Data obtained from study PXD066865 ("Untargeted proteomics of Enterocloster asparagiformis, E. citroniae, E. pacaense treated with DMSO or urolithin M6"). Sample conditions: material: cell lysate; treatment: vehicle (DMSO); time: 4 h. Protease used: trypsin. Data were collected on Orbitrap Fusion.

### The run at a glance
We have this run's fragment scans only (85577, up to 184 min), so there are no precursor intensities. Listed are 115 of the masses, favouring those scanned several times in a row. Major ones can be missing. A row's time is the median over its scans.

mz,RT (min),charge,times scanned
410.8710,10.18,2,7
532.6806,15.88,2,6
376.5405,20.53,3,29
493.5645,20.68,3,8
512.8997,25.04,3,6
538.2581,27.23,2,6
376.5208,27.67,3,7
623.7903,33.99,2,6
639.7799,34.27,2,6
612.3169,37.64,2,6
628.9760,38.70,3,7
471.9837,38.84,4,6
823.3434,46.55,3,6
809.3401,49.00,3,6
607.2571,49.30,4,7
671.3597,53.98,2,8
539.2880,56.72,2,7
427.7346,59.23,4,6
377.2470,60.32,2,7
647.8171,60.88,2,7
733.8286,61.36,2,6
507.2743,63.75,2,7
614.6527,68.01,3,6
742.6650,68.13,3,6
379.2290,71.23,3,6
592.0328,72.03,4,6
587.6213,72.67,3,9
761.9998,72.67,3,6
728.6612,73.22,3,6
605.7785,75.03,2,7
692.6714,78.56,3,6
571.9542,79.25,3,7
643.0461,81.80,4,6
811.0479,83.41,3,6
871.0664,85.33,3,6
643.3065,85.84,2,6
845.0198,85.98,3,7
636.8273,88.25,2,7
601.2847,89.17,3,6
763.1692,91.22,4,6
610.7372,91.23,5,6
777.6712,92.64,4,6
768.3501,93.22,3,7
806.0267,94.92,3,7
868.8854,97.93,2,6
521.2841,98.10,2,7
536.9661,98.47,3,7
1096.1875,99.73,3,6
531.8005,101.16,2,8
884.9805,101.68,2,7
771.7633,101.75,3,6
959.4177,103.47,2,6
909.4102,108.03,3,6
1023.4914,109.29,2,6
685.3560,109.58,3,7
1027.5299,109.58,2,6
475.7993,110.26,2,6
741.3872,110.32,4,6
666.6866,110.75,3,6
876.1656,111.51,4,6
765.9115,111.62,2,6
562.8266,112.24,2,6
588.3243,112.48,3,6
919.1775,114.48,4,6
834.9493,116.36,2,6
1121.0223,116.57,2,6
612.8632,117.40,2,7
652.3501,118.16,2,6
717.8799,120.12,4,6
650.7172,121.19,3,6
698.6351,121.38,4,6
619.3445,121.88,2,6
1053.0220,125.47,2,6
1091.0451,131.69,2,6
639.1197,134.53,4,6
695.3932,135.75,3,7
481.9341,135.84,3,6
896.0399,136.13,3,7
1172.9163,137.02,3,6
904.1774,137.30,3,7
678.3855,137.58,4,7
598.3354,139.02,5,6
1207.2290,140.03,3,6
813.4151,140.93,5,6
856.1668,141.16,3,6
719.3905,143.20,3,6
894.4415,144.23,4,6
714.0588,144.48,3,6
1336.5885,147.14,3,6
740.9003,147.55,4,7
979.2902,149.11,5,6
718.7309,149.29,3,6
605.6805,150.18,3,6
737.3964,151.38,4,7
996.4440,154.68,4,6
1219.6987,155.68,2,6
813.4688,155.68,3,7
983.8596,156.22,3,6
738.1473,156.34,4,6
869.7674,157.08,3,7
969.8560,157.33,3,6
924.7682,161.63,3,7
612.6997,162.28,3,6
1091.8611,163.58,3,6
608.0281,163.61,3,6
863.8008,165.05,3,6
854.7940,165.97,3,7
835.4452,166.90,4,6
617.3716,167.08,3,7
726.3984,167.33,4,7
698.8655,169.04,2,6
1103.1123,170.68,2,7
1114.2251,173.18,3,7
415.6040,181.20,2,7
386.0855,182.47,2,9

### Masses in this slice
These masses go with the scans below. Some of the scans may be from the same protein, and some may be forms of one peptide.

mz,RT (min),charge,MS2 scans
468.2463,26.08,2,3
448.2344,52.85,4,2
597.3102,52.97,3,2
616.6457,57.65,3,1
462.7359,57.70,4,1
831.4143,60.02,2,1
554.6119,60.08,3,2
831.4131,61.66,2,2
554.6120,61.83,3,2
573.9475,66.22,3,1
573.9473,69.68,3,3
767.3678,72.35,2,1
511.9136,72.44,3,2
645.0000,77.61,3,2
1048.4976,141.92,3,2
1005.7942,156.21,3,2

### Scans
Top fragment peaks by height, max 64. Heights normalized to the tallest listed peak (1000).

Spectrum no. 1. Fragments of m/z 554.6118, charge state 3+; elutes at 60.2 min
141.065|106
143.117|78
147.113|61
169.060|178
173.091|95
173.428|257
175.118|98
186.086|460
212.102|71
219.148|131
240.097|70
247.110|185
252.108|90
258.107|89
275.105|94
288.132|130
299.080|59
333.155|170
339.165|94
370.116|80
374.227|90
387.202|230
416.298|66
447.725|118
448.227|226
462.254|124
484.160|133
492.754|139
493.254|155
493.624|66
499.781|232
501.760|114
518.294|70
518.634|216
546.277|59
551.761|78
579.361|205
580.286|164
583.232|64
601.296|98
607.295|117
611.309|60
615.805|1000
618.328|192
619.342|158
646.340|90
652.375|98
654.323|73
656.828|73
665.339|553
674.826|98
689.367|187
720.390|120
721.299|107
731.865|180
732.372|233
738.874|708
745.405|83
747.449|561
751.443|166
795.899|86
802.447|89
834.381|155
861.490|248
Putative peptide: ANFVAC[+58.0055]HNPAYIRK
Estimated probability: 90%
Peaks accounted for: y10++ = 615.805, y12++ = 738.874, y6+ = 747.449, y11++ = 665.339, b2+ = 186.086, y7+ = 861.490, y8++ = 499.781, y4+ = 579.361, b2-NH3+ = 169.060, b3+ = 333.155, y9++ = 580.286, int. AC[+58.0055]HN = 484.160, y10-NH3++ = 607.295, int. HN = 252.108, y6++ = 374.227, y13++ = 795.899, int. AC[+58.0055]H = 370.116, y11-NH3++ = 656.828, int. NP = 212.102, y3+ = 416.298, y1+ = 147.113, int. C[+58.0055]H = 299.080

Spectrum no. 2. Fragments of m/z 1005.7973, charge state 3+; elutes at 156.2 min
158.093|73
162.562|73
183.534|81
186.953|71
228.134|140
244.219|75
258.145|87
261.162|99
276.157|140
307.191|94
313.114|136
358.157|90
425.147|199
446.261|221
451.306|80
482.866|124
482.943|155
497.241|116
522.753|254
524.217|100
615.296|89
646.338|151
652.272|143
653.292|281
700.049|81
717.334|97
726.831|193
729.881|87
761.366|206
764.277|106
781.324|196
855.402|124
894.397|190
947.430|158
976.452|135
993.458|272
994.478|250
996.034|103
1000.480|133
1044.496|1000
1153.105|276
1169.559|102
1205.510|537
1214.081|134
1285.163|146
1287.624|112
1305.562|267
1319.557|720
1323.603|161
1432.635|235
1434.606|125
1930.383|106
Putative peptide: YNM[+15.9949]VQELVDGGTFLLNC[+58.0055]PWDAEGLEK
Estimated probability: 90%
Peaks accounted for: y9+ = 1044.496, y11+ = 1319.557, y10+ = 1205.510, b8+ = 993.458, b12-H2O+ = 1305.562, y9++ = 522.753, y12+ = 1432.635, y4+ = 446.261, y7+ = 761.366, b3+ = 425.147, b6+ = 781.324, b7+ = 894.397, b12+ = 1323.603, y8+ = 947.430, y6+ = 646.338, b5+ = 652.272, int. VQ = 228.134, y2+ = 276.157, b8-NH3+ = 976.452, y23-NH3++ = 1287.624, b6-NH3+ = 764.277, b4+ = 524.217, y2-H2O+ = 258.145

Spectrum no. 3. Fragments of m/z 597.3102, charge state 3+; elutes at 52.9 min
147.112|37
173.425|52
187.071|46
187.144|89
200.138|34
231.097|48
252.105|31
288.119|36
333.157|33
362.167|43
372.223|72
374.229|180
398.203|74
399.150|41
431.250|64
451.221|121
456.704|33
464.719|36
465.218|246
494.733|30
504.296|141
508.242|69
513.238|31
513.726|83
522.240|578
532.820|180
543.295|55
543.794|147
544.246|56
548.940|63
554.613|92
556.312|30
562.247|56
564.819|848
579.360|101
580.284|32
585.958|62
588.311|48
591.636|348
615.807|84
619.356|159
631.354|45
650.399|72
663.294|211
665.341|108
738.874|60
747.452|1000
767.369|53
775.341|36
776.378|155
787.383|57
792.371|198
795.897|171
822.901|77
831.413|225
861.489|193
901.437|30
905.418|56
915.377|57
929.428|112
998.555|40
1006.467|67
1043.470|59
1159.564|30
Against scan 1, the neutral mass is about 128.10 Da heavier. The peaks in common include scan 1's y6+, y6++, y7+, y9++, y10++, y11++, y12++ and y13++.
Putative peptide: KANFVAC[+58.0055]HNPAYIRK
Estimated probability: 90%
Peaks accounted for: y6+ = 747.452, b9++ = 522.240, precursor-NH3+++ = 591.636, b8++ = 465.218, y14++ = 831.413, b7+ = 792.371, y7+ = 861.489, y6++ = 374.229, y13++ = 795.897, int. AYIR = 504.296, b8+ = 929.428, y11++ = 665.341, y4+ = 579.360, y14+++ = 554.613, y10++ = 615.807, b9-NH3++ = 513.726, y14-NH3++ = 822.901, y5+ = 650.399, y7++ = 431.250, y12++ = 738.874, b9+ = 1043.470, y13-NH3++ = 787.383, b10-NH3++ = 562.247, b5-NH3+ = 543.295, b6+ = 631.354, y8+ = 998.555, y1+ = 147.112, b7-NH3+ = 775.341, b2+ = 200.138, int. ANF = 333.157, b8-NH3++ = 456.704, y9++ = 580.284, b9-H2O++ = 513.238, a8+ = 901.437, y9+ = 1159.564

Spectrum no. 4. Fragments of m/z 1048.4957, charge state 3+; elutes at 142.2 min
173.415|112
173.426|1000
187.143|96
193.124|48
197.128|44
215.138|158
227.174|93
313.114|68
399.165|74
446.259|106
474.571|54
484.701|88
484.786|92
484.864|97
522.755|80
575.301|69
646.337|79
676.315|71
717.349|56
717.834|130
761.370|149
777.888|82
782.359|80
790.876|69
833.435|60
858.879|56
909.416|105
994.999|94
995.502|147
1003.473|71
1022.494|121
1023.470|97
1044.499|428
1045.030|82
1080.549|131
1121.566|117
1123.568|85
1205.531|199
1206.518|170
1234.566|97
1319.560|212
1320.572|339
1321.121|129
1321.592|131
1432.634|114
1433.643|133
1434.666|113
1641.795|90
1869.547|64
Compared with scan 2, this peptide measures about 128.10 Da heavier. The peaks in common include scan 2's y4+, y6+, y7+, y9+, y9++, y10+, y11+ and y12+. Moved by the same mass: scan 2's b6+ to 909.416 (b7+ here), b7+ to 1022.494 (b8+ here), b8+ to 1121.566 (b9+ here).
Putative peptide: KYNM[+15.9949]VQELVDGGTFLLNC[+58.0055]PWDAEGLEK
Estimated probability: 90%
Peaks accounted for: y9+ = 1044.499, y11+ iso1 = 1320.572, y11+ = 1319.560, y10+ = 1205.531, y7+ = 761.370, y12+ iso1 = 1433.643, b13-NH3++ = 717.834, b8+ = 1022.494, b9+ = 1121.566, y12+ = 1432.634, b25++ = 1434.666, y4+ = 446.259, b7+ = 909.416, y9++ = 522.755, y6+ = 646.337, int. PWD = 399.165, y5+ = 575.301, b14-H2O++ = 790.876, b13-H2O++ = 717.349

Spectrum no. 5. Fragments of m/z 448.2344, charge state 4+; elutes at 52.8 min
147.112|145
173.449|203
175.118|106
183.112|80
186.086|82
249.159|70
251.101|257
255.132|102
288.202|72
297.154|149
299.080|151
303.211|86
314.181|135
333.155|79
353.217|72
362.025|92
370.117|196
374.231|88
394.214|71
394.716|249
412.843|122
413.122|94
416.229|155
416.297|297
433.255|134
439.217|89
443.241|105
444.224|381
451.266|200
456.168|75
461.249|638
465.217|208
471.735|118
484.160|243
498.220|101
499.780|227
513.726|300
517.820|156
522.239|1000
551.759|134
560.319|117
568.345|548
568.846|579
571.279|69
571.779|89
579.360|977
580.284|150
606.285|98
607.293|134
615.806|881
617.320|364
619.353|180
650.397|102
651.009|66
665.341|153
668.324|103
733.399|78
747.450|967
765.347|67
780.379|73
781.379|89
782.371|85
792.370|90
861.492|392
The same neutral mass as scan 3, in a different charge state and at about the same time. Shared peaks include scan 3's y4+, y5+, y6+, y6++, y7+, y9++, y10++ and y11++.
Putative peptide: KANFVAC[+58.0055]HNPAYIRK
Estimated probability: 90%
Peaks accounted for: b9++ = 522.239, y4+ = 579.360, y6+ = 747.450, y10++ = 615.806, b4+ = 461.249, y7+ = 861.492, b4-NH3+ = 444.224, b9-NH3++ = 513.726, y3+ = 416.297, int. AC[+58.0055]HN = 484.160, y8++ = 499.780, b8++ = 465.217, int. AC[+58.0055]H = 370.117, y11++ = 665.341, int. C[+58.0055]H = 299.080, y9++ = 580.284, b3-NH3+ = 297.154, y1+ = 147.112, b3+ = 314.181, a4+ = 433.255, y10-NH3++ = 607.293, b5+ = 560.319, b4-H2O+ = 443.241, y5+ = 650.397, b11++ = 606.285, int. C[+58.0055]HN = 413.122, b7+ = 792.370, y6++ = 374.231, y2+ = 303.211, int. AN = 186.086, b2-NH3+ = 183.112, int. ANF = 333.155

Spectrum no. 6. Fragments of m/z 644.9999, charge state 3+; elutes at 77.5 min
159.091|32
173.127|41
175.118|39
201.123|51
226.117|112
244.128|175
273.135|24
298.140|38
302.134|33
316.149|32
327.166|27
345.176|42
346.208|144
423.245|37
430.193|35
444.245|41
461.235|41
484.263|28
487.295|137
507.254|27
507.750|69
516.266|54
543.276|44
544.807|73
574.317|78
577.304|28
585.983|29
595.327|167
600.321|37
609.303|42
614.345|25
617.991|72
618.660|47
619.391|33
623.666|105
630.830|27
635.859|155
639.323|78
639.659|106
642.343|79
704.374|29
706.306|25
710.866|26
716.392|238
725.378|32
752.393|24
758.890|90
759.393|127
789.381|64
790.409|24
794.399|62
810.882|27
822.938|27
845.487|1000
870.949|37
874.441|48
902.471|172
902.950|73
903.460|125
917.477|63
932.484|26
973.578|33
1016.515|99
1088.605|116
Putative peptide: KGEDIVM(ox)KNWAAIDAGAK
Estimated probability: 99%
Peaks accounted for: y8+ = 716.392, y9+ = 902.471, y4+ = 346.208, y17++ iso1 = 903.460, precursor-NH3+++ iso1 = 639.659, precursor-CH4SO+++ = 623.666, y10+ = 1016.515, b6+ = 642.343, y6+ = 574.317, precursor-NH3+++ = 639.323, y17++ = 902.950, b9-NH3++ = 507.750, b7+ = 789.381, b8+ = 917.477, b14++ = 794.399, b9++ = 516.266, y2-NH3+ = 201.123, y16++ = 874.441, b5+ = 543.276, b10++ = 609.303, y5+ = 461.235, b3-NH3+ = 298.140, y17-CH4SO++ = 870.949, b4+ = 430.193, b7-CH4SO+ = 725.378, immonium W = 159.091, b9-H2O++ = 507.254, y14++ = 752.393

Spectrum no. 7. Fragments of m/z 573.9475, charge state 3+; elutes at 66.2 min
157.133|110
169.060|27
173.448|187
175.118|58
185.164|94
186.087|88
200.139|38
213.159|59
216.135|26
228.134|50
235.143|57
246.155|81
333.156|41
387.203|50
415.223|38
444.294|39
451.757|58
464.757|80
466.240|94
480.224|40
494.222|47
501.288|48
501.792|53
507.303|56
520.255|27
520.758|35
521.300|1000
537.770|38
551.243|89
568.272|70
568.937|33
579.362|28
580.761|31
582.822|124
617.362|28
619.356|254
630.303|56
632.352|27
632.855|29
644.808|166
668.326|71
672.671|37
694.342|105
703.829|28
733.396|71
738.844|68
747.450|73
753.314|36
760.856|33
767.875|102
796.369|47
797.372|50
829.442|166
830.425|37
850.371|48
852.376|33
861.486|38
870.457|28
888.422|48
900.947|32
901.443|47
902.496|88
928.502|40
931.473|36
Putative peptide: none found

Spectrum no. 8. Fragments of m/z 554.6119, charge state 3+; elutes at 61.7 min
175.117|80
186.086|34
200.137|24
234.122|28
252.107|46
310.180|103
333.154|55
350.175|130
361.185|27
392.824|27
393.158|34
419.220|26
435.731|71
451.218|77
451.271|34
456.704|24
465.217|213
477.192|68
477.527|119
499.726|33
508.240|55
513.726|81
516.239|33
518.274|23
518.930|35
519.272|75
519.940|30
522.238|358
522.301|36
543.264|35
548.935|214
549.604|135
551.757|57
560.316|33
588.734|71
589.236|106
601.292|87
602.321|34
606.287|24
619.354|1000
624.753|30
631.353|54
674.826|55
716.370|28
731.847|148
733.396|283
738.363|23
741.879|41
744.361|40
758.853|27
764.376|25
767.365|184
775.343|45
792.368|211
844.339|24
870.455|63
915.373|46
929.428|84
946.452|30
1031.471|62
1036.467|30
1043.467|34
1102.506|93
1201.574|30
Compared with scan 5, this peptide measures about 128.09 Da lighter. Recurring here: scan 5's b5+, b7+, b8++, b9++ and b11++. Moved by the same mass, divided by the ion's charge: scan 5's y2+ to 175.117 (y1+ here), y5+ to 522.301 (y4+ here), y6+ to 619.354 (y5+ here), y6++ to 310.180 (y5++ here), y7+ to 733.396 (y6+ here).
Putative peptide: KANFVAC[+58.0055]HNPAYIR
Estimated probability: 90%
Peaks accounted for: y5+ = 619.354, b9++ = 522.238, y6+ = 733.396, precursor-NH3+++ = 548.935, b8++ = 465.217, b7+ = 792.368, y13++ = 767.365, y12++ = 731.847, y5++ = 310.180, y9+ = 1102.506, y10++ = 601.292, b8+ = 929.428, b9-NH3++ = 513.726, y1+ = 175.117, y7++ = 435.731, y7+ = 870.455, y8+ = 1031.471, y9++ = 551.757, int. ANF = 333.154, y11++ = 674.826, b6+ = 631.353, int. HN = 252.107, b7-NH3+ = 775.343, b13++ = 744.361, y4+ = 522.301, y5-NH3+ = 602.321, b9+ = 1043.467, int. AN = 186.086, b5+ = 560.316, y8++ = 516.239, y10+ = 1201.574, y6-NH3+ = 716.370, int. NFV = 361.185, y13-NH3++ = 758.853, a7+ = 764.376, b11++ = 606.287, b8-NH3++ = 456.704, b2+ = 200.137

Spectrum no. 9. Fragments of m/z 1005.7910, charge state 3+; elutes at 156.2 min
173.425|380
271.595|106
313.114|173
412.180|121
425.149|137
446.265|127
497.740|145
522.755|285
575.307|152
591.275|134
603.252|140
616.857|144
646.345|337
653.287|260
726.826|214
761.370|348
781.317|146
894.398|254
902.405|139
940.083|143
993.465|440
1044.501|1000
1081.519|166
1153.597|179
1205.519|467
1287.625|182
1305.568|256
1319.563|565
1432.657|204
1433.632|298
The same precursor as scan 2 and at about the same time. The peaks in common include that scan's y4+, y6+, y7+, y9+, y9++, y10+, y11+ and y12+.
Putative peptide: YNM[+15.9949]VQELVDGGTFLLNC[+58.0055]PWDAEGLEK
Estimated probability: 90%
Peaks accounted for: y9+ = 1044.501, y11+ = 1319.563, y10+ = 1205.519, b8+ = 993.465, y7+ = 761.370, y6+ = 646.345, y9++ = 522.755, b12-H2O+ = 1305.568, b7+ = 894.398, y12+ = 1432.657, y23-NH3++ = 1287.625, y5+ = 575.307, b6+ = 781.317, y10++ = 603.252, b3+ = 425.149, y4+ = 446.265

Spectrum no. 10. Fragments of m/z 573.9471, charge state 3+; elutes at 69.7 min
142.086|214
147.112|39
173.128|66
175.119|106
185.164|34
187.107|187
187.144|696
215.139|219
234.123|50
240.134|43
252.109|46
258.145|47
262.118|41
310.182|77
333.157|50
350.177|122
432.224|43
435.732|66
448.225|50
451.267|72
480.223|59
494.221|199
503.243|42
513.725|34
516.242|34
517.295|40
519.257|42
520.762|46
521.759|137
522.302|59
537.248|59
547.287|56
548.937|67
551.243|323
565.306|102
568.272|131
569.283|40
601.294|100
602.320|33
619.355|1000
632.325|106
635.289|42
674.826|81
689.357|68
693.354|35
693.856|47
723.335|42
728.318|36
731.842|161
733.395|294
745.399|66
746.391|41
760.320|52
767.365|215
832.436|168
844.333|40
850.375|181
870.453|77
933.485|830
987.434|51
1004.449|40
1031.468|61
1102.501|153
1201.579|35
Putative peptide: K[+58.0055]ANFVAC[+58.0055]HNPAYIR
Estimated probability: 40%
Peaks accounted for: y5+ = 619.355, b9++ = 551.243, y6+ = 733.395, y13++ = 767.365, b8++ = 494.221, b7+ = 850.375, y12++ = 731.842, y9+ = 1102.501, precursor-NH3+++ = 568.272, y1+ = 175.119, y10++ = 601.294, y11++ = 674.826, y5++ = 310.182, y7+ = 870.453, y3+ = 451.267, b6+ = 689.357, y7++ = 435.732, y8+ = 1031.468, y4+ = 522.302, b8+ = 987.434, int. NF-CO = 234.123, int. ANF = 333.157, b2+ = 258.145, int. HN = 252.109, b2-H2O+ = 240.134, int. ANFV = 432.224, b4+ = 519.257, y12-NH3++ = 723.335, b11++ = 635.289, int. NF = 262.118, y10+ = 1201.579, y8++ = 516.242, y5-NH3+ = 602.320

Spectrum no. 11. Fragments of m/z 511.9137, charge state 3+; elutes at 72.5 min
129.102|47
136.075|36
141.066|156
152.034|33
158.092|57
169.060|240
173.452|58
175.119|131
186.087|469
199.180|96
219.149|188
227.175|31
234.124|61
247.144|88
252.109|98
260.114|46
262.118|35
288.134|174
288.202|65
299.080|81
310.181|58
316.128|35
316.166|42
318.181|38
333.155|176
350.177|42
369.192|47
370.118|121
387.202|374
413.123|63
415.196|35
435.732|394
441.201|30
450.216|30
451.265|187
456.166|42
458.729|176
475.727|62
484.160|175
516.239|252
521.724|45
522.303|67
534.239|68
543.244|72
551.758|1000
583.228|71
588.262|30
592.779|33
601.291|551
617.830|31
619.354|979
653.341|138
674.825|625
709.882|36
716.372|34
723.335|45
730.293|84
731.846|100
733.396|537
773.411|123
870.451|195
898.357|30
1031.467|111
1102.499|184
Relative to scan 1, this peptide measures about 128.09 Da lighter. Shared peaks include that scan's b2+ and b3+. Moved by the same mass, divided by the ion's charge: scan 1's y3+ to 288.202 (y2+ here), y4+ to 451.265 (y3+ here), y6+ to 619.354 (y5+ here), y6++ to 310.181 (y5++ here), y7+ to 733.396 (y6+ here).
Putative peptide: ANFVAC[+58.0055]HNPAYIR
Estimated probability: 90%
Peaks accounted for: y9++ = 551.758, y5+ = 619.354, y11++ = 674.825, y10++ = 601.291, y6+ = 733.396, b2+ = 186.087, y7++ = 435.732, y8++ = 516.239, b2-NH3+ = 169.060, y7+ = 870.451, int. FV-CO = 219.149, y3+ = 451.265, y9+ = 1102.499, b3+ = 333.155, int. AC[+58.0055]HN = 484.160, y1+ = 175.119, int. AC[+58.0055]H = 370.118, y8+ = 1031.467, y12++ = 731.846, int. HN = 252.109, int. FV = 247.144, int. C[+58.0055]H = 299.080, y9-NH3++ = 543.244, y4+ = 522.303, y2+ = 288.202, int. C[+58.0055]HN = 413.123, int. NF-CO = 234.124, y5++ = 310.181, a2+ = 158.092, y12-NH3++ = 723.335, int. FVA = 318.181, immonium Y = 136.075, int. NF = 262.118, b4-NH3+ = 415.196, b3-NH3+ = 316.128, y6-NH3+ = 716.372, y10-NH3++ = 592.779, b8-NH3+ = 898.357, y11+++ = 450.216

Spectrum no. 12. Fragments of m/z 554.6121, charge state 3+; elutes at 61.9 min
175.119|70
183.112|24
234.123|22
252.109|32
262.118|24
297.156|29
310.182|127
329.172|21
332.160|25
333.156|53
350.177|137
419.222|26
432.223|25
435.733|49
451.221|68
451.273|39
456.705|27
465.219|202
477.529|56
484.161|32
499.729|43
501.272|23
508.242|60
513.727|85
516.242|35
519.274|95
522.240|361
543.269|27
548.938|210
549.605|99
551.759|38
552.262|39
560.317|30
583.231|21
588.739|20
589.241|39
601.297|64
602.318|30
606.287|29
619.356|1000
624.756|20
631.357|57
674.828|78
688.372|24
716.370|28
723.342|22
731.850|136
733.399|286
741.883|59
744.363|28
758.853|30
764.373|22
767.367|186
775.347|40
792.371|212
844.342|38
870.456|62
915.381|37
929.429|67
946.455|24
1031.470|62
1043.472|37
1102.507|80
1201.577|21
The same precursor as scan 8 and at about the same time. Recurring here: scan 8's y8++, y9+, y9++, y10+, y10++, y11++, y12++ and y13++.
Putative peptide: KANFVAC[+58.0055]HNPAYIR
Estimated probability: 90%
Peaks accounted for: y5+ = 619.356, b9++ = 522.240, y6+ = 733.399, b7+ = 792.371, precursor-NH3+++ = 548.938, b8++ = 465.219, y13++ = 767.367, y12++ = 731.850, y5++ = 310.182, b9-NH3++ = 513.727, y9+ = 1102.507, y11++ = 674.828, y1+ = 175.119, b8+ = 929.429, y10++ = 601.297, y7+ = 870.456, y8+ = 1031.470, b6+ = 631.357, int. ANF = 333.156, y7++ = 435.733, b7-NH3+ = 775.347, y9++ iso1 = 552.262, y9++ = 551.759, b9+ = 1043.472, y8++ = 516.242, int. AC[+58.0055]HN = 484.161, int. HN = 252.109, b5+ = 560.317, y13-NH3++ = 758.853, b11++ = 606.287, b3-NH3+ = 297.156, b13++ = 744.363, y6-NH3+ = 716.370, b8-NH3++ = 456.705, int. PAY = 332.160, int. ANFV = 432.223, int. NF = 262.118, b2-NH3+ = 183.112, int. NF-CO = 234.123, a7+ = 764.373, y12-NH3++ = 723.342, y10+ = 1201.577

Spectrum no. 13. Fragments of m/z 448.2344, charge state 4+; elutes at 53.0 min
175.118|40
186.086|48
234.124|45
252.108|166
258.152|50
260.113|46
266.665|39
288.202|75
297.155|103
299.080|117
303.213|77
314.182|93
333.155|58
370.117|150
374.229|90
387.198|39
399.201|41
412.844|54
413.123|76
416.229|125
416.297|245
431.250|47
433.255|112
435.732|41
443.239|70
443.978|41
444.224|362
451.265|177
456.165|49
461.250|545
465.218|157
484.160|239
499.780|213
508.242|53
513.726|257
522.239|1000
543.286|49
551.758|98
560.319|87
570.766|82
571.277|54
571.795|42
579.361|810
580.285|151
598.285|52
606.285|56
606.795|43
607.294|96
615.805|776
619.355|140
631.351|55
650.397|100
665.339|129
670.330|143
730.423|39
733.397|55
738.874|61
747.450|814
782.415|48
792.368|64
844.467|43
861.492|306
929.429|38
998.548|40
The same precursor as scan 5 and at about the same time. Recurring here: scan 5's y5+, y6+, y6++, y7+, y8++, y9++, y10++ and y11++.
Putative peptide: KANFVAC[+58.0055]HNPAYIRK
Estimated probability: 90%
Peaks accounted for: b9++ = 522.239, y6+ = 747.450, y4+ = 579.361, y10++ = 615.805, b4+ = 461.250, b4-NH3+ = 444.224, y7+ = 861.492, b9-NH3++ = 513.726, y3+ = 416.297, int. AC[+58.0055]HN = 484.160, y8++ = 499.780, int. HN = 252.108, b8++ = 465.218, y9++ = 580.285, int. AC[+58.0055]H = 370.117, y11++ = 665.339, int. C[+58.0055]H = 299.080, a4+ = 433.255, b3-NH3+ = 297.155, y5+ = 650.397, y10-NH3++ = 607.294, b3+ = 314.182, y6++ = 374.229, b5+ = 560.319, b10++ = 570.766, y2+ = 303.213, int. C[+58.0055]HN = 413.123, b4-H2O+ = 443.239, b7+ = 792.368, y12++ = 738.874, int. ANF = 333.155, b11++ = 606.285, b6+ = 631.351, b5-NH3+ = 543.286, int. AN = 186.086, y7++ = 431.250, y7-NH3+ = 844.467, precursor-NH3++++ = 443.978, y8+ = 998.548, y6-NH3+ = 730.423, b8+ = 929.429

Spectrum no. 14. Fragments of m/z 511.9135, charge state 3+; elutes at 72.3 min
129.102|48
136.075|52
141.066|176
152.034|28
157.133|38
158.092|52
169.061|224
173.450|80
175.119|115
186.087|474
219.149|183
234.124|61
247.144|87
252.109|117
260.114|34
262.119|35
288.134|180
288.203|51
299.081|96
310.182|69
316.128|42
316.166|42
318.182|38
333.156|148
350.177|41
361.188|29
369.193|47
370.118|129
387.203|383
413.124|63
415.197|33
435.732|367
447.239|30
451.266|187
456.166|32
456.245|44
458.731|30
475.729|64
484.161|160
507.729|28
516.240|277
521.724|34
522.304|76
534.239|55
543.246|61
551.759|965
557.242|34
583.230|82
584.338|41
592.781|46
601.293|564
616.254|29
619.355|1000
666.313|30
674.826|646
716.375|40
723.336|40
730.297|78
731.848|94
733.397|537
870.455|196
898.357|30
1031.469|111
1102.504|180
Same precursor as scan 11 and at about the same time. Shared peaks include scan 11's y7++, y8+, y8++, y9+, y9++, y10++, y11++ and y12++.
Putative peptide: ANFVAC[+58.0055]HNPAYIR
Estimated probability: 90%
Peaks accounted for: y5+ = 619.355, y9++ = 551.759, y11++ = 674.826, y10++ = 601.293, y6+ = 733.397, b2+ = 186.087, y7++ = 435.732, y8++ = 516.240, b2-NH3+ = 169.061, y7+ = 870.455, y3+ = 451.266, int. FV-CO = 219.149, y9+ = 1102.504, int. AC[+58.0055]HN = 484.161, b3+ = 333.156, int. AC[+58.0055]H = 370.118, int. HN = 252.109, y1+ = 175.119, y8+ = 1031.469, int. C[+58.0055]H = 299.081, y12++ = 731.848, int. FV = 247.144, y4+ = 522.304, y5++ = 310.182, int. C[+58.0055]HN = 413.124, int. NF-CO = 234.124, y9-NH3++ = 543.246, a2+ = 158.092, immonium Y = 136.075, y2+ = 288.203, y10-NH3++ = 592.781, b3-NH3+ = 316.128, y6-NH3+ = 716.375, y12-NH3++ = 723.336, int. FVA = 318.182, int. NF = 262.119, b4-NH3+ = 415.197, b8-NH3+ = 898.357, y11-NH3++ = 666.313, int. NFV = 361.188, y8-NH3++ = 507.729

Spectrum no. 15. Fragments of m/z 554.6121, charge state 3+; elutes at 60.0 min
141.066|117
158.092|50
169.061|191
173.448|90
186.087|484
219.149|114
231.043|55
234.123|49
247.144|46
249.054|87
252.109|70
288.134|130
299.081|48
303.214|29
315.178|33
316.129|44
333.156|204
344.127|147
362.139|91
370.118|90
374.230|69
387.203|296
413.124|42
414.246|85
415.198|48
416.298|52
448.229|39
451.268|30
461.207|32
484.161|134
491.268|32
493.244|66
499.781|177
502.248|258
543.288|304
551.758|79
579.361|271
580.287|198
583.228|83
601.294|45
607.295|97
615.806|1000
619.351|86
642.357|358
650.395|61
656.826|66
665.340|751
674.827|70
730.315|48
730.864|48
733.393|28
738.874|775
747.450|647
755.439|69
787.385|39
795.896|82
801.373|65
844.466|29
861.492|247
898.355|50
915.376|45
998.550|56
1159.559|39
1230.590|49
Same precursor as scan 1 and at about the same time. The peaks in common include scan 1's y6++, y7+, y8++, y9++, y10++, y11++, y12++ and y13++.
Putative peptide: ANFVAC[+58.0055]HNPAYIRK
Estimated probability: 90%
Peaks accounted for: y10++ = 615.806, y12++ = 738.874, y11++ = 665.340, y6+ = 747.450, b2+ = 186.087, y4+ = 579.361, y7+ = 861.492, b3+ = 333.156, y9++ = 580.287, b2-NH3+ = 169.061, y8++ = 499.781, int. AC[+58.0055]HN = 484.161, int. FV-CO = 219.149, y10-NH3++ = 607.295, int. AC[+58.0055]H = 370.118, y13++ = 795.896, int. HN = 252.109, y6++ = 374.230, y11-NH3++ = 656.826, y5+ = 650.395, y8+ = 998.550, y3+ = 416.298, b8-NH3+ = 898.355, a2+ = 158.092, b4-NH3+ = 415.198, int. C[+58.0055]H = 299.081, int. FV = 247.144, b8+ = 915.376, b3-NH3+ = 316.129, int. C[+58.0055]HN = 413.124, y9+ = 1159.559, y13-NH3++ = 787.385, y8-NH3++ = 491.268, y7-NH3+ = 844.466, y2+ = 303.214

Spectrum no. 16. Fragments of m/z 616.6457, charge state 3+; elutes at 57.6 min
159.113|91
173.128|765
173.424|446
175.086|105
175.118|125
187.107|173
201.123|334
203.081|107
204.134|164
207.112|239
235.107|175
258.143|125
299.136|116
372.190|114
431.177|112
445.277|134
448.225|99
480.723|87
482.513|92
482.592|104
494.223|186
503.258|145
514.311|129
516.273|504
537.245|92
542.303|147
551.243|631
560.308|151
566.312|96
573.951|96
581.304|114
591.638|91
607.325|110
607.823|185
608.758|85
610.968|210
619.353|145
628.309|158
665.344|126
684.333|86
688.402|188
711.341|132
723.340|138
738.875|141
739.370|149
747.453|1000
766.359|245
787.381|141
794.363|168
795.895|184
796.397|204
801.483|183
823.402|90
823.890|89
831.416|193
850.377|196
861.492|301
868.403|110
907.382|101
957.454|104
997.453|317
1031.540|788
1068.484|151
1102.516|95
Putative peptide: K[+58.0055]ANFVAC[+58.0055]HNPAYIRK
Estimated probability: 40%
Peaks accounted for: y6+ = 747.453, b9++ = 551.243, y7+ = 861.492, precursor-NH3+++ = 610.968, y13++ iso1 = 796.397, b7+ = 850.377, y14++ = 831.416, b8++ = 494.223, y13++ = 795.895, y13-NH3++ = 787.381, y12++ = 738.875, y11++ = 665.344, b2+ = 258.143, b3+ = 372.190, a1+ = 159.113

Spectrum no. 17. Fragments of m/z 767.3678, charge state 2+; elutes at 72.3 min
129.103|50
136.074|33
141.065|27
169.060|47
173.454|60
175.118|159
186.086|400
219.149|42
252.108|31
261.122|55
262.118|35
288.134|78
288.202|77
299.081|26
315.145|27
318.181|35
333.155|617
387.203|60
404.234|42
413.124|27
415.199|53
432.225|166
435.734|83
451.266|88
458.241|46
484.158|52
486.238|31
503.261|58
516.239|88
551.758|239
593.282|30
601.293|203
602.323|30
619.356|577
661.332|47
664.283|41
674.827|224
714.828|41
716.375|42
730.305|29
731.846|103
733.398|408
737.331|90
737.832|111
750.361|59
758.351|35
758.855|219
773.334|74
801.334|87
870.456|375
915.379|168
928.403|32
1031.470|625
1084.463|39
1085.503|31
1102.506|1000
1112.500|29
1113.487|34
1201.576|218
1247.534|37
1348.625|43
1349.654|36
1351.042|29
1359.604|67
The same neutral mass as scan 11, in a different charge state and at about the same time. Shared peaks include scan 11's y7++, y8+, y8++, y9+, y9++, y10++, y11++ and y12++.
Putative peptide: ANFVAC[+58.0055]HNPAYIR
Estimated probability: 90%
Peaks accounted for: y9+ = 1102.506, y8+ = 1031.470, b3+ = 333.155, y5+ = 619.356, y6+ = 733.398, b2+ = 186.086, y7+ = 870.456, y9++ = 551.758, y11++ = 674.827, precursor-NH3++ = 758.855, y10+ = 1201.576, y10++ = 601.293, b8+ = 915.379, b4+ = 432.225, y1+ = 175.118, y12++ = 731.846, y3+ = 451.266, y8++ = 516.239, b7+ = 801.334, y7++ = 435.734, y2+ = 288.202, a7+ = 773.334, b12+ = 1359.604, b5+ = 503.261, b4-NH3+ = 415.199, int. AC[+58.0055]HN = 484.158, b2-NH3+ = 169.060, y6-NH3+ = 716.375, int. NF = 262.118, int. FVA = 318.181, immonium Y = 136.074, int. HN = 252.108, b5-NH3+ = 486.238, y5-NH3+ = 602.323, int. C[+58.0055]HN = 413.124, b3-H2O+ = 315.145, int. C[+58.0055]H = 299.081

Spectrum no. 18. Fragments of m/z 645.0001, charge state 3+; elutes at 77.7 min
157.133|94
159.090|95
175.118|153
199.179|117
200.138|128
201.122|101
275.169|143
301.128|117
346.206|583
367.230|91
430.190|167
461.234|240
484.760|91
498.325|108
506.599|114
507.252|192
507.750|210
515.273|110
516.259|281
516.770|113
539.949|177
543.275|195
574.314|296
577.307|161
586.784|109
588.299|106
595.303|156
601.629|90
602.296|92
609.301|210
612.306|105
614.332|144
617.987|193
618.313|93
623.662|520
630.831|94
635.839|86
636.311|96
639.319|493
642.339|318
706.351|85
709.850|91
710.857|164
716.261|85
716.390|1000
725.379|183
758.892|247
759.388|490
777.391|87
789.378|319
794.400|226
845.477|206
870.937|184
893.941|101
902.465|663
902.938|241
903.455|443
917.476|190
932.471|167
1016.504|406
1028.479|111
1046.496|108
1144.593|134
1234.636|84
Same precursor as scan 6 and at about the same time. Recurring here: scan 6's b14++, y4+, y5+, y6+, y8+, y9+, y10+ and y17++.
Putative peptide: KGEDIVM(ox)KNWAAIDAGAK
Estimated probability: 99%
Peaks accounted for: y8+ = 716.390, y9+ = 902.465, y4+ = 346.206, precursor-CH4SO+++ = 623.662, precursor-NH3+++ = 639.319, y10+ = 1016.504, b7+ = 789.378, b6+ = 642.339, y6+ = 574.314, b9++ = 516.259, y17++ = 902.938, y5+ = 461.234, b14++ = 794.400, b9-NH3++ = 507.750, b10++ = 609.301, b5+ = 543.275, b9-H2O++ = 507.252, b8+ = 917.476, b7-CH4SO+ = 725.379, b4+ = 430.190, y3+ = 275.169, y11+ = 1144.593, y2-H2O+ = 200.138, int. NW = 301.128, y2-NH3+ = 201.122, b17++ = 893.941, b11-NH3++ = 636.311, immonium W = 159.090, y17+++ = 602.296

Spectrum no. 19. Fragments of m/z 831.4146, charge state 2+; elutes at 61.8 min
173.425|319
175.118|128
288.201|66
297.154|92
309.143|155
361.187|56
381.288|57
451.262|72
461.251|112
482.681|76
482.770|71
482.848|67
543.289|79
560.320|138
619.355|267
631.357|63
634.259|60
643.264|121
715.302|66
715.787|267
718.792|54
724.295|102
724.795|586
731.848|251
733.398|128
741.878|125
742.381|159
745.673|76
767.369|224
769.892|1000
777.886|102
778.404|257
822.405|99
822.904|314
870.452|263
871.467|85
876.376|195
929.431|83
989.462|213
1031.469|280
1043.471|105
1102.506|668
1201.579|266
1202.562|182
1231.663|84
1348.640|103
Same neutral mass as scan 12, in a different charge state and at about the same time. Shared peaks include scan 12's y5+, y6+, y7+, y8+, y9+, y10+, y12++ and y13++.
Putative peptide: KANFVAC[+58.0055]HNPAYIR
Estimated probability: 90%
Peaks accounted for: y9+ = 1102.506, precursor-NH3++ = 822.904, y8+ = 1031.469, y5+ = 619.355, y10+ = 1201.579, y7+ = 870.452, y12++ = 731.848, y13++ = 767.369, b5+ = 560.320, y1+ = 175.118, y6+ = 733.398, b4+ = 461.251, b9+ = 1043.471, y11+ = 1348.640, precursor-H2O++ = 822.405, b3-NH3+ = 297.154, b8+ = 929.431, b5-NH3+ = 543.289, y3+ = 451.262, y2+ = 288.201, b6+ = 631.357, int. NFV = 361.187

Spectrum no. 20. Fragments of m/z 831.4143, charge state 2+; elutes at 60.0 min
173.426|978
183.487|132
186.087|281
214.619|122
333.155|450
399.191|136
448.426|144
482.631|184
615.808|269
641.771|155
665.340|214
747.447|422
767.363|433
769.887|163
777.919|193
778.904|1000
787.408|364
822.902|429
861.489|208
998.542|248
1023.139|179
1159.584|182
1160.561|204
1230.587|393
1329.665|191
The same neutral mass as scan 15, in a different charge state and at about the same time. Shared peaks include that scan's b2+, b3+, y6+, y7+, y8+, y9+, y10++ and y11++.
Putative peptide: ANFVAC[+58.0055]HNPAYIRK
Estimated probability: 90%
Peaks accounted for: b3+ = 333.155, precursor-NH3++ = 822.902, y6+ = 747.447, y10+ = 1230.587, b2+ = 186.087, y10++ = 615.808, y8+ = 998.542, y11++ = 665.340, y7+ = 861.489, y11+ = 1329.665, y9+ = 1159.584

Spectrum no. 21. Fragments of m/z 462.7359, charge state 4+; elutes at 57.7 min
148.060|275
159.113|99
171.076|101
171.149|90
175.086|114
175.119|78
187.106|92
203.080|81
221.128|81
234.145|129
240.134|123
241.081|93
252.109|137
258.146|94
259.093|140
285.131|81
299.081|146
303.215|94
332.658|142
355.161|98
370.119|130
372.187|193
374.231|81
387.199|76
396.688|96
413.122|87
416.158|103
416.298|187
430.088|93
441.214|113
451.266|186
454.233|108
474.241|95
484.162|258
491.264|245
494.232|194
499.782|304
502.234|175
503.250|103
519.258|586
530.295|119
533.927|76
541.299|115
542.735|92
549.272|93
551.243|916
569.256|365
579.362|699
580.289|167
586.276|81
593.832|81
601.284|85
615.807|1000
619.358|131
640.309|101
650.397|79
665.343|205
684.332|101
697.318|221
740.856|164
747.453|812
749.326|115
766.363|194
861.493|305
Putative peptide: K[+58.0055]ANFVAC[+58.0055]HNPAYIRK
Estimated probability: 40%
Peaks accounted for: y10++ = 615.807, b9++ = 551.243, y6+ = 747.453, y4+ = 579.362, b4+ = 519.258, y7+ = 861.493, y8++ = 499.782, int. AC[+58.0055]HN = 484.162, y8-NH3++ = 491.264, y11++ = 665.343, b3+ = 372.187, y3+ = 416.298, b4-NH3+ = 502.234, y9++ = 580.289, int. C[+58.0055]H = 299.081, int. HN = 252.109, int. AC[+58.0055]H = 370.119, b2-H2O+ = 240.134, a1+ = 159.113, b3-NH3+ = 355.161, y2+ = 303.215, b2+ = 258.146, b9-NH3++ = 542.735, int. C[+58.0055]HN = 413.122, y6++ = 374.231, y5+ = 650.397, y9+++ = 387.199

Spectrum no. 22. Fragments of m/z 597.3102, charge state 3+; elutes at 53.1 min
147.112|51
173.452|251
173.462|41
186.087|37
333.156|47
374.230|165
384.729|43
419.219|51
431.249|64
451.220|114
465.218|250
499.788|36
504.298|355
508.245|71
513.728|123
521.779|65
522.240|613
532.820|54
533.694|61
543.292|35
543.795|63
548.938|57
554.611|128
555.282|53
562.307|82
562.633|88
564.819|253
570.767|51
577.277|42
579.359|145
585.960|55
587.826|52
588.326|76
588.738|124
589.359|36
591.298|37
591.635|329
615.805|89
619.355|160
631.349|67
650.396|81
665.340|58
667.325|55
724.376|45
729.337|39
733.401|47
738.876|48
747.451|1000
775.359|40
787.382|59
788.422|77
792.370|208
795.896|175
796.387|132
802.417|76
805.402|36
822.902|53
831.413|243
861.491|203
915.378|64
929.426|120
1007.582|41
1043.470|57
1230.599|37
The same precursor as scan 3 and at about the same time. Shared peaks include that scan's y7+, y7++, y10++, y11++, y12++, y13++, y14++ and y14+++.
Putative peptide: KANFVAC[+58.0055]HNPAYIRK
Estimated probability: 90%
Peaks accounted for: y6+ = 747.451, b9++ = 522.240, precursor-NH3+++ = 591.635, b8++ = 465.218, y14++ = 831.413, b7+ = 792.370, y7+ = 861.491, y13++ = 795.896, y6++ = 374.230, y4+ = 579.359, y14+++ = 554.611, b9-NH3++ = 513.728, b8+ = 929.426, y10++ = 615.805, y5+ = 650.396, b6+ = 631.349, y7++ = 431.249, y13-NH3++ = 787.382, y11++ = 665.340, b9+ = 1043.470, y14-NH3++ = 822.902, y1+ = 147.112, b10++ = 570.767, y12++ = 738.876, int. ANF = 333.156, int. AN = 186.087, y10+ = 1230.599, precursor-H2O+++ = 591.298, b5-NH3+ = 543.292

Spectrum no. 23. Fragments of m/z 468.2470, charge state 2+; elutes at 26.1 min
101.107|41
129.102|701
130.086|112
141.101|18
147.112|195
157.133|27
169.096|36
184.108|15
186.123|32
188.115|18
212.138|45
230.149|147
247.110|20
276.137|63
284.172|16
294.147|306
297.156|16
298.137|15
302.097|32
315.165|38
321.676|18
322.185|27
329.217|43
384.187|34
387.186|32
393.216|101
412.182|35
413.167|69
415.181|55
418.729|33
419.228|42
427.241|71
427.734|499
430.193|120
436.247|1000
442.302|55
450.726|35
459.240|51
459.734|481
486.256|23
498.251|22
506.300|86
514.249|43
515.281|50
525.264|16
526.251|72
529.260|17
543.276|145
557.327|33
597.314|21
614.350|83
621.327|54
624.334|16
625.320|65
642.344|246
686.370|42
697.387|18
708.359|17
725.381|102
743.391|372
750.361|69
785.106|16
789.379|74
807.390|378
Against scan 6, the neutral mass is about 997.50 Da lighter. Shared peaks include scan 6's b4+, b5+, b6+ and b7+.
Putative peptide: KGEDIVM(ox)K
Estimated probability: 99%
Peaks accounted for: precursor-CH4SO++ = 436.247, y1-H2O+ = 129.102, precursor-NH3++ = 459.734, y7+ = 807.390, y7-CH4SO+ = 743.391, y2+ = 294.147, b6+ = 642.344, y1+ = 147.112, y2-CH4SO+ = 230.149, b5+ = 543.276, b4+ = 430.193, y1-NH3+ = 130.086, b7-CH4SO+ = 725.381, y3+ = 393.216, y4+ = 506.300, a6+ = 614.350, b7+ = 789.379, b5-NH3+ = 526.251, b4-NH3+ = 413.167, b6-NH3+ = 625.320, y2-H2O+ = 276.137, int. GEDI = 415.181, y4-CH4SO+ = 442.302, y5+ = 621.327, precursor-H2O++ = 459.240, a5+ = 515.281, y3-CH4SO+ = 329.217, y6-CH4SO+ = 686.370, a1+ = 101.107, b3+ = 315.165, b2-NH3+ = 169.096, b4-H2O+ = 412.182, y5-CH4SO+ = 557.327, b2+ = 186.123, int. GED = 302.097, int. VM(ox) = 247.110, b6++ = 321.676, b6-H2O+ = 624.334, b5-H2O+ = 525.264, b3-H2O+ = 297.156, b3-NH3+ = 298.137

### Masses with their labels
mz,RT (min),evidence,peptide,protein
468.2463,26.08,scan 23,KGEDIVM(ox)K,nifJ
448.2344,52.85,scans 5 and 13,KANFVAC[+58.0055]HNPAYIRK,nifJ
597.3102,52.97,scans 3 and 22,KANFVAC[+58.0055]HNPAYIRK,nifJ
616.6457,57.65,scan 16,K[+58.0055]ANFVAC[+58.0055]HNPAYIRK (only a guess),"nifJ, if the peptide is right"
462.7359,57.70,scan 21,K[+58.0055]ANFVAC[+58.0055]HNPAYIRK (only a guess),"nifJ, if the peptide is right"
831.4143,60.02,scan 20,ANFVAC[+58.0055]HNPAYIRK,nifJ
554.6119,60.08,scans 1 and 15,ANFVAC[+58.0055]HNPAYIRK,nifJ
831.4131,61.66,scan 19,KANFVAC[+58.0055]HNPAYIR,nifJ
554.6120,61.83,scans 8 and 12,KANFVAC[+58.0055]HNPAYIR,nifJ
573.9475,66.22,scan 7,no label,-
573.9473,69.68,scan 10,K[+58.0055]ANFVAC[+58.0055]HNPAYIR (only a guess),"nifJ, if the peptide is right"
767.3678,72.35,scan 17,ANFVAC[+58.0055]HNPAYIR,nifJ
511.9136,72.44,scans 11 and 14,ANFVAC[+58.0055]HNPAYIR,nifJ
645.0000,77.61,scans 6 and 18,KGEDIVM(ox)KNWAAIDAGAK,nifJ
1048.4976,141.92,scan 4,KYNM[+15.9949]VQELVDGGTFLLNC[+58.0055]PWDAEGLEK,nifJ
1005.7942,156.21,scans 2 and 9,YNM[+15.9949]VQELVDGGTFLLNC[+58.0055]PWDAEGLEK,nifJ

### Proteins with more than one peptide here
- Scans 1, 2, 3, 4, 5, 6, 8, 9, 11, 12, 13, 14, 15, 17, 18, 19, 20, 22 and 23: 8 peptides of Pyruvate synthase (nifJ, C0D1Y1, [Clostridium] asparagiforme). These scans cover residues 17-57 and 128-145 of its 716 residues. Scans 10, 16 and 21 may belong here too.